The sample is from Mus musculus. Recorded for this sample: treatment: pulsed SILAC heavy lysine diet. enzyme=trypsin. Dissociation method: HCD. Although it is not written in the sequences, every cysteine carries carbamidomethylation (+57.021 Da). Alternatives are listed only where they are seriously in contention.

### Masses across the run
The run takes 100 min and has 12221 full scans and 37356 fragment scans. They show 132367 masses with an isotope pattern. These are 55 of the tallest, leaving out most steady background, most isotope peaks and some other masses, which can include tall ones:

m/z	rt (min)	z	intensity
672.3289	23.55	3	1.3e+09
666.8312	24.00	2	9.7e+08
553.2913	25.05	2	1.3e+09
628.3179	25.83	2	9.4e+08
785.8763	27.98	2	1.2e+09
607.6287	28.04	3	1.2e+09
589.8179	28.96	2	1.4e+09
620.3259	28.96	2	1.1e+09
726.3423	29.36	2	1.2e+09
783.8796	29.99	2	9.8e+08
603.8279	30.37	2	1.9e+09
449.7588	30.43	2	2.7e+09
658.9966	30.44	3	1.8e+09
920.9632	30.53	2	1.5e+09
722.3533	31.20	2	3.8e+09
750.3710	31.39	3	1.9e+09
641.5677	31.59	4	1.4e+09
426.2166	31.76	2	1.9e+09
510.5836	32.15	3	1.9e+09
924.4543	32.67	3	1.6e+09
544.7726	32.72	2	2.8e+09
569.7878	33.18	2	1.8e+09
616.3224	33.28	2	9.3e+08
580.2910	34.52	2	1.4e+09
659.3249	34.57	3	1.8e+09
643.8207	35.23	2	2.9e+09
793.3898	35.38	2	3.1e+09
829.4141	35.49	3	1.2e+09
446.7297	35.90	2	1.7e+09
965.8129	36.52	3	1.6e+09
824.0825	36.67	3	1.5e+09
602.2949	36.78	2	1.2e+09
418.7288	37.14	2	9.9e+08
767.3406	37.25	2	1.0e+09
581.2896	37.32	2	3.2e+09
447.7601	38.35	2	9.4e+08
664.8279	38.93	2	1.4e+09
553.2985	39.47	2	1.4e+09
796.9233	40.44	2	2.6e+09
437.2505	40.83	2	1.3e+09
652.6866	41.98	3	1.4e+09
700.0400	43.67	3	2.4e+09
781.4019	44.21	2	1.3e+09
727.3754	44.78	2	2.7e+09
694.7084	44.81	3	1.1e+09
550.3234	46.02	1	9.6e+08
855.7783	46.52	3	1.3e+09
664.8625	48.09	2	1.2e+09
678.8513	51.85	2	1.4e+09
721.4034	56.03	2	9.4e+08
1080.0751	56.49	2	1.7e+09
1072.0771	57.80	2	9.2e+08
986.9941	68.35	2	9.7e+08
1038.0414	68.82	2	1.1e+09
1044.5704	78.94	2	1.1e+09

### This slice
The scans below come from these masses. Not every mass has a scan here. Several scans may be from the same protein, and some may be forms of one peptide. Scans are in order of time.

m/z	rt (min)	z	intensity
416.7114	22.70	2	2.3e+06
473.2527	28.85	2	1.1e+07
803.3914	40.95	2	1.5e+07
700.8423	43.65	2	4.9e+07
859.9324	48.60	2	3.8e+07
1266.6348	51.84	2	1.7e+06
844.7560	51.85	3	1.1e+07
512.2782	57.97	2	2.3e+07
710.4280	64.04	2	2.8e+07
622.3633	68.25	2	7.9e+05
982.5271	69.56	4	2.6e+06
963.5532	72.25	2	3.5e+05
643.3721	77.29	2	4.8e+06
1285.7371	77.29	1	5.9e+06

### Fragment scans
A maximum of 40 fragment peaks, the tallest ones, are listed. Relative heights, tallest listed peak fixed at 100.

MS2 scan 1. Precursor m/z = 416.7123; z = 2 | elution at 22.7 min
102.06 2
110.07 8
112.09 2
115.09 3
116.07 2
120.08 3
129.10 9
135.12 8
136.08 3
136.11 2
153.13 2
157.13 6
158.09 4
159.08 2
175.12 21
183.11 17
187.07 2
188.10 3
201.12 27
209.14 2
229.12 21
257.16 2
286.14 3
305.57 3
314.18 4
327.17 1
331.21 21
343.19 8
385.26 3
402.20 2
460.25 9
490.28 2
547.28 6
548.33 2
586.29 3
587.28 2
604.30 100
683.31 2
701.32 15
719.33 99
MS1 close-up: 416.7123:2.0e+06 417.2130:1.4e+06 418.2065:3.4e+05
Peptide: IDGSEGVR
Assignment confidence: 99%
Other candidates: -
Protein: Collagen alpha-3(VI) chain (Col6a3, E9PWQ3)
Assigned peaks:
604.30,y6
719.33,y7
201.12,a2
229.12,b2
175.12,y1
331.21,y3
701.32,y7-H2O
460.25,y4
547.28,y5
314.18,y3-NH3
158.09,y1-NH3
586.29,y6-H2O
286.14,b3
587.28,y6-NH3
112.09,immonium R-NH3
159.08,int EG-CO
102.06,immonium E
257.16,y2-NH3
187.07,int EG

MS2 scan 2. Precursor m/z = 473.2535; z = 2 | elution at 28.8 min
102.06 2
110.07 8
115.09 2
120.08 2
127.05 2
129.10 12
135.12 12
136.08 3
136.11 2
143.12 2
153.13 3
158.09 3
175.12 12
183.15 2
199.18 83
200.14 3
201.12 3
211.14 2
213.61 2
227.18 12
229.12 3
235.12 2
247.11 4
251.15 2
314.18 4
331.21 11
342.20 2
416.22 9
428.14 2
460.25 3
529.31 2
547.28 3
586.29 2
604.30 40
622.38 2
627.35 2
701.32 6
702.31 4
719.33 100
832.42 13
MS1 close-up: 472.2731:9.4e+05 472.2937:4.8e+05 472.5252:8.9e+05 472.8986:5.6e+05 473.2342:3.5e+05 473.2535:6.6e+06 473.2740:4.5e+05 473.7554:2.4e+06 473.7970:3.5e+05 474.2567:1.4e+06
Compared with scan 1, this peptide measures about 113.08 Da heavier. Shared peaks include that scan's y1, y3, y4, y5, y6 and y7. Moved by the same mass: scan 1's b2 to 342.20 (b3 here).
Peptide: LIDGSEGVR
Assignment confidence: 99%
Other candidates: -
Protein: Collagen alpha-3(VI) chain (Col6a3, E9PWQ3)
Assigned peaks:
719.33,y7
199.18,a2
604.30,y6
832.42,y8
227.18,b2
175.12,y1
331.21,y3
701.32,y7-H2O
702.31,y7-NH3
314.18,y3-NH3
547.28,y5
158.09,y1-NH3
460.25,y4
201.12,int ID-CO
229.12,int ID
102.06,immonium E
342.20,b3
586.29,y6-H2O

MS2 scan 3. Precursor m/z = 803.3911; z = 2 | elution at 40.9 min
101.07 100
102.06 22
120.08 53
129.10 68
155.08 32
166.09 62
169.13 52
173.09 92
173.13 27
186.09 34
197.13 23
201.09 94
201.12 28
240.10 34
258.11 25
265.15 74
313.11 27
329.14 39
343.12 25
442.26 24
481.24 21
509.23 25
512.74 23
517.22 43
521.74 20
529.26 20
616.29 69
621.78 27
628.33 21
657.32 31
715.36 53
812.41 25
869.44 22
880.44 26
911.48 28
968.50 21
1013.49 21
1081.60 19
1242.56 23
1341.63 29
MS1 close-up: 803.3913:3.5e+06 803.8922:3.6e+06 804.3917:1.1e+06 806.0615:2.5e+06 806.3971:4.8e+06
Peptide: AEQGSGPVSGEKDVVF
Assignment confidence: 90%
Other candidates: -
Protein: Collagen alpha-3(VI) chain (Col6a3, E9PWQ3)
Assigned peaks:
101.07,immonium Q
201.09,b2
173.09,a2
265.15,y2
166.09,y1
120.08,immonium F
329.14,b3
1341.63,b14
621.78,b13^2
880.44,y8
442.26,int KDVV
1242.56,b13
102.06,immonium E

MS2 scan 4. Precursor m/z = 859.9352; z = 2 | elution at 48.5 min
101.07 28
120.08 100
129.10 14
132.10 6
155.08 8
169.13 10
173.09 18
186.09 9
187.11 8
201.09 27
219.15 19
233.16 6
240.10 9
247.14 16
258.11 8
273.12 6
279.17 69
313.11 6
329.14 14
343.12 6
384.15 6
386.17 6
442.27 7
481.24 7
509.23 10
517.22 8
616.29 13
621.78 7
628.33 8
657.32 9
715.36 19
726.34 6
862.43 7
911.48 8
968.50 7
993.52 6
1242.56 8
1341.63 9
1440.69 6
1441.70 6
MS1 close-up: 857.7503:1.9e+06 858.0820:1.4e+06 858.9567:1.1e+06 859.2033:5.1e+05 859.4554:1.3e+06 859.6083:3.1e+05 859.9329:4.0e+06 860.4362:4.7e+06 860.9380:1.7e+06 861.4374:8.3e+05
Against scan 3, the neutral mass is about 113.09 Da heavier. Recurring here: scan 3's b2, b3, b13, b13^2 and b14. Shifted by that mass: scan 3's y1 to 279.17 (y2 here), y8 to 993.52 (y9 here).
Peptide: AEQGSGPVSGEKDVVFL
Assignment confidence: 99%
Other candidates: -
Protein: Collagen alpha-3(VI) chain (Col6a3, E9PWQ3)
Assigned peaks:
120.08,immonium F
279.17,y2
101.07,immonium Q
201.09,b2
219.15,int VF-CO
173.09,a2
247.14,int VF
329.14,b3
186.09,int QG
240.10,int EQ-H2O
1341.63,b14
258.11,int EQ
1242.56,b13
155.08,int GP
187.11,int VS
442.27,int KDVV
621.78,b13^2
132.10,y1
1441.70,b15 13C
386.17,b4
1440.69,b15
993.52,y9
726.34,b8
273.12,int QGS

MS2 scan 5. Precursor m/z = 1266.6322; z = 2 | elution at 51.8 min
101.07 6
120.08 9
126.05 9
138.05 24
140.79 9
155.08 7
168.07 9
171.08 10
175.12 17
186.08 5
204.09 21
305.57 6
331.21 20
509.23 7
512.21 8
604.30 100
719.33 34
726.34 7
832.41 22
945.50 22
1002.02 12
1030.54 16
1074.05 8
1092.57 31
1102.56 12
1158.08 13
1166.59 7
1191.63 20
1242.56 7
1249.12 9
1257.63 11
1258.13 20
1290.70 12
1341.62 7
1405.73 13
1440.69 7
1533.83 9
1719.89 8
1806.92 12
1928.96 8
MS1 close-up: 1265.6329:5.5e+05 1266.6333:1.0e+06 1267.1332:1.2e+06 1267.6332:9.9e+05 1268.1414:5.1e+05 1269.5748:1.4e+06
Relative to scan 4, this peptide measures about 813.39 Da heavier. Shared peaks include that scan's b8, b13, b14 and b15. Shifted by that mass: scan 4's y1 to 945.50 (y9 here), y2 to 1092.57 (y10 here), y9 to 1806.92 (y17 here).
Peptide: AEQGSGPVSGEKDVVFLIDGSEGVR
Assignment confidence: 99%
Other candidates: -
Protein: Collagen alpha-3(VI) chain (Col6a3, E9PWQ3)
Assigned peaks:
604.30,y6
719.33,y7
1092.57,y10
832.41,y8
945.50,y9
331.21,y3
1258.13,precursor-NH3^2
1191.63,y11
175.12,y1
1030.54,y20^2
1158.08,y23-NH3^2
1405.73,y13
1290.70,y12
1806.92,y17
1102.56,y22^2
1002.02,y19^2
1257.63,precursor-H2O^2
1533.83,y14
120.08,immonium F
1719.89,y16
512.21,b6-H2O
1928.96,b19
1074.05,y21^2
1242.56,b13
726.34,b8
1341.62,b14
1166.59,y23^2
155.08,int GP
1440.69,b15
101.07,immonium Q

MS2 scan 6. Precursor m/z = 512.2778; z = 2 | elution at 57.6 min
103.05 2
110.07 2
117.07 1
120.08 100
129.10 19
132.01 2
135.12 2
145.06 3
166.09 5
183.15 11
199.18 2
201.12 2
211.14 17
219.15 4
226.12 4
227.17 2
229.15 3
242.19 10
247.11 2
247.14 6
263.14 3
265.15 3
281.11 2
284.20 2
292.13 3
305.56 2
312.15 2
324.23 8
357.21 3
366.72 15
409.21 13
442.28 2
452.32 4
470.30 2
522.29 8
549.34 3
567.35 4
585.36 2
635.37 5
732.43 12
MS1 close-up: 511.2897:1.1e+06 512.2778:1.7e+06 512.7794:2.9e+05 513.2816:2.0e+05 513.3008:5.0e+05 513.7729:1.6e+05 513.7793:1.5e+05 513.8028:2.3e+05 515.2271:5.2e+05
Peptide: SGFPLLKDF
Assignment confidence: 99%
Other candidates: -
Protein: Collagen alpha-3(VI) chain (Col6a3, E9PWQ3)
Assigned peaks:
120.08,immonium F
211.14,int PL
366.72,y6^2
409.21,y3
732.43,y6
183.15,int PL-CO
242.19,int LK
522.29,y4
324.23,int PLL
166.09,y1
635.37,y5
567.35,int PLLKD
452.32,int PLLK
145.06,b2
357.21,int LKD
292.13,b3
199.18,int LL-CO
470.30,int LLKD
281.11,y2
227.17,int LL
117.07,a2

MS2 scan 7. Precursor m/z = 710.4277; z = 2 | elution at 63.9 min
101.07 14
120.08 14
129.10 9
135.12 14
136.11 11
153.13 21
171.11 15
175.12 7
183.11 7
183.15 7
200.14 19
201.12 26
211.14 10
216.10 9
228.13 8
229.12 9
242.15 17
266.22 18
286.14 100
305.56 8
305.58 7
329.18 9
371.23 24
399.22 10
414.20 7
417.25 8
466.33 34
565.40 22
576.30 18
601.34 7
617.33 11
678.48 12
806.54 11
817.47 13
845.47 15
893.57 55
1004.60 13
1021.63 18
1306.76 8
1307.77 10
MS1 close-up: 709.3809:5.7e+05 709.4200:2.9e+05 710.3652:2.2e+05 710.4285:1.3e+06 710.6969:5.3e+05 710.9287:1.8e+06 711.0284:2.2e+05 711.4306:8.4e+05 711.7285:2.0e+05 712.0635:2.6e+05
Peptide: IGDLQSQIVSLLK[+6.0201]
Assignment confidence: 99%
Other candidates: -
Protein: Collagen alpha-3(VI) chain (Col6a3, E9PWQ3)
Assigned peaks:
286.14,b3
893.57,y8
466.33,y4
201.12,int SL
371.23,a4
565.40,y5
153.13,y1
266.22,y2
1021.63,y9
242.15,int LQ
171.11,b2
135.12,y1-H2O
101.07,immonium Q
1004.60,y9-NH3
678.48,y6
806.54,y7
136.11,y1-NH3
399.22,b4
1307.77,y12 13C
329.18,int LQS
229.12,int DL
216.10,int QS
1306.76,y12
414.20,int GDLQ
183.11,int SL-H2O

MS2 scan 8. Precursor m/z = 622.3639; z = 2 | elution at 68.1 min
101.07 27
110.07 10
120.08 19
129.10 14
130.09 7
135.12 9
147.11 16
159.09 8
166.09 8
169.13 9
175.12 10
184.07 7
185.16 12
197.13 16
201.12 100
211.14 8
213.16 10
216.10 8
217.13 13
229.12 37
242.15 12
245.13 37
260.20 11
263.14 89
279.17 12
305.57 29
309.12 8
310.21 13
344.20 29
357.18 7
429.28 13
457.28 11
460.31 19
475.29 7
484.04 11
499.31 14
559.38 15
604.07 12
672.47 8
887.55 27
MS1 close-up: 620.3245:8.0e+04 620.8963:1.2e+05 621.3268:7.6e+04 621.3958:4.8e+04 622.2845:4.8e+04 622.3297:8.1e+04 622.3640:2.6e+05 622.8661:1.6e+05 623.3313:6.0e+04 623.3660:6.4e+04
Peptide: DLQSQIVSLLK
Assignment confidence: 99%
Other candidates: -
Protein: Collagen alpha-3(VI) chain (Col6a3, E9PWQ3)
Assigned peaks:
201.12,a2
229.12,b2
101.07,immonium Q
887.55,y8
460.31,y4
147.11,y1
559.38,y5
499.31,y9-H2O^2
129.10,y1-H2O
260.20,y2
672.47,y6
357.18,b3
130.09,y1-NH3

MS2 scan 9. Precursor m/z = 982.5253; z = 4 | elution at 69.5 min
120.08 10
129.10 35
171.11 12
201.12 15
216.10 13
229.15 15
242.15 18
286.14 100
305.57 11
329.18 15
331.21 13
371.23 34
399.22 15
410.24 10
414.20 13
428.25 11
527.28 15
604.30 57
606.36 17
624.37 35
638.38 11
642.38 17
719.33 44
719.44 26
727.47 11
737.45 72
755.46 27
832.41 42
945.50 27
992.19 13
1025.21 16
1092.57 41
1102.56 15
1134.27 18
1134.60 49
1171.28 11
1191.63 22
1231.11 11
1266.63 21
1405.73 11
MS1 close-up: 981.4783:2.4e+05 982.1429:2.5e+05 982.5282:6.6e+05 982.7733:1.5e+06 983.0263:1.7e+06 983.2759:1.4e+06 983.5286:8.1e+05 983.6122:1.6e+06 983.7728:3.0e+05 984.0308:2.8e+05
Relative to scan 5, this peptide measures about 1394.82 Da heavier. Recurring here: scan 5's y6, y7, y8, y9, y10, y11, y13 and y22^2.
Peptide: IGDLQSQIVSLLKAEQGSGPVSGEKDVVFLIDGSEGVR
Assignment confidence: 90%
Other candidates: -
Protein: Collagen alpha-3(VI) chain (Col6a3, E9PWQ3)
Assigned peaks:
286.14,b3
604.30,y6
1134.60,y33^3 13C
719.33,y7
832.41,y8
1092.57,y10
371.23,a4
945.50,y9
1191.63,y11
1266.63,y25^2
242.15,int LQ
1134.27,y33^3
399.22,b4
1102.56,y22^2
527.28,b5
329.18,int LQS
201.12,int SL
331.21,y3
414.20,int GDLQ
216.10,int QS
171.11,b2
1405.73,y13
428.25,int SQIV
1231.11,y24^2
120.08,immonium F

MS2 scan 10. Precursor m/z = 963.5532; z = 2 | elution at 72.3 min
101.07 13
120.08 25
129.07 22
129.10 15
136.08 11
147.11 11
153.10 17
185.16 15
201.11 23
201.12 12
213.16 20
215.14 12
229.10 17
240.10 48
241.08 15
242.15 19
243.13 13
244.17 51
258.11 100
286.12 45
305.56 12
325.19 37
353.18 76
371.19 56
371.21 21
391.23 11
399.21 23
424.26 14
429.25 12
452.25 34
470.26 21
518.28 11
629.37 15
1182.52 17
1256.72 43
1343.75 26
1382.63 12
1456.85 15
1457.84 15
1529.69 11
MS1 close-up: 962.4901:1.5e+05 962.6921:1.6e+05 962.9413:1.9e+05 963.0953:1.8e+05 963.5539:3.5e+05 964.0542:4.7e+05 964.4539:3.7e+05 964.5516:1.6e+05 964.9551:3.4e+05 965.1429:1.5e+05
Peptide: EQIVLSPAFILAAESLPK
Assignment confidence: 90%
Other candidates: -
Protein: Collagen alpha-3(VI) chain (Col6a3, E9PWQ3)
Assigned peaks:
258.11,b2
353.18,b3-H2O
371.19,b3
244.17,y2
240.10,b2-H2O
1256.72,y12
452.25,b4-H2O
1343.75,y13
120.08,immonium F
470.26,b4
213.16,int IV
242.15,int QI
185.16,int IV-CO
129.10,y1-H2O
1456.85,y14
241.08,b2-NH3
101.07,immonium Q
429.25,int PAFI
201.12,int LS
147.11,y1

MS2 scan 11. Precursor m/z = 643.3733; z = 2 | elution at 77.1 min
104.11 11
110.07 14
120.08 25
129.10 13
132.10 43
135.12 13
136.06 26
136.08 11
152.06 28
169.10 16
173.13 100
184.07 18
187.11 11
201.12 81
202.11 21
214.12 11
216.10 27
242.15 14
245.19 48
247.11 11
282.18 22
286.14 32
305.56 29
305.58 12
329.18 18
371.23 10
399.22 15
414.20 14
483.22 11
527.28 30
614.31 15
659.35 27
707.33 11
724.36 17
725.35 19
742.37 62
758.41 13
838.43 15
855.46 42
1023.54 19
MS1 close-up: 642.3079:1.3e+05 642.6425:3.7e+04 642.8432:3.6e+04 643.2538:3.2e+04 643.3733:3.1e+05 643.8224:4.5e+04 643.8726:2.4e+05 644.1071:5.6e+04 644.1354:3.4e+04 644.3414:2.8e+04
Against scan 9, this peptide measures about 2641.34 Da lighter. Recurring here: scan 9's b3, b4 and b5.
Peptide: IGDLQSQIVSLL
Assignment confidence: 99%
Other candidates: -
Protein: Collagen alpha-3(VI) chain (Col6a3, E9PWQ3)
Assigned peaks:
742.37,b7
245.19,y2
132.10,y1
855.46,b8
286.14,b3
527.28,b5
725.35,b7-NH3
1023.54,b10-H2O
329.18,int LQS
724.36,b7-H2O
614.31,b6
399.22,b4
838.43,b8-NH3
414.20,int GDLQ
371.23,a4

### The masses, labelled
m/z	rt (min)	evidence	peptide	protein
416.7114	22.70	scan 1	IDGSEGVR	Col6a3
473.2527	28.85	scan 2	LIDGSEGVR	Col6a3
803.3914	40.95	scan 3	AEQGSGPVSGEKDVVF	Col6a3
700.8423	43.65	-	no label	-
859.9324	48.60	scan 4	AEQGSGPVSGEKDVVFL	Col6a3
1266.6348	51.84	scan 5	AEQGSGPVSGEKDVVFLIDGSEGVR	Col6a3
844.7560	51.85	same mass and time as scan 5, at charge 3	AEQGSGPVSGEKDVVFLIDGSEGVR	Col6a3
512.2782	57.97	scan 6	SGFPLLKDF	Col6a3
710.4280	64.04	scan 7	IGDLQSQIVSLLK[+6.0201]	Col6a3
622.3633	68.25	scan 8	DLQSQIVSLLK	Col6a3
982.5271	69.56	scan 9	IGDLQSQIVSLLKAEQGSGPVSGEKDVVFLIDGSEGVR	Col6a3
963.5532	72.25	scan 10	EQIVLSPAFILAAESLPK	Col6a3
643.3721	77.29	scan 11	IGDLQSQIVSLL	Col6a3
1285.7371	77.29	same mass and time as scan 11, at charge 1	IGDLQSQIVSLL	Col6a3

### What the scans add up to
- Scans 1, 2, 3, 4, 5, 6, 7, 8, 9, 10 and 11: 11 peptides of Collagen alpha-3(VI) chain (Col6a3, E9PWQ3). These scans cover residues 983-1047 of its 3284 residues.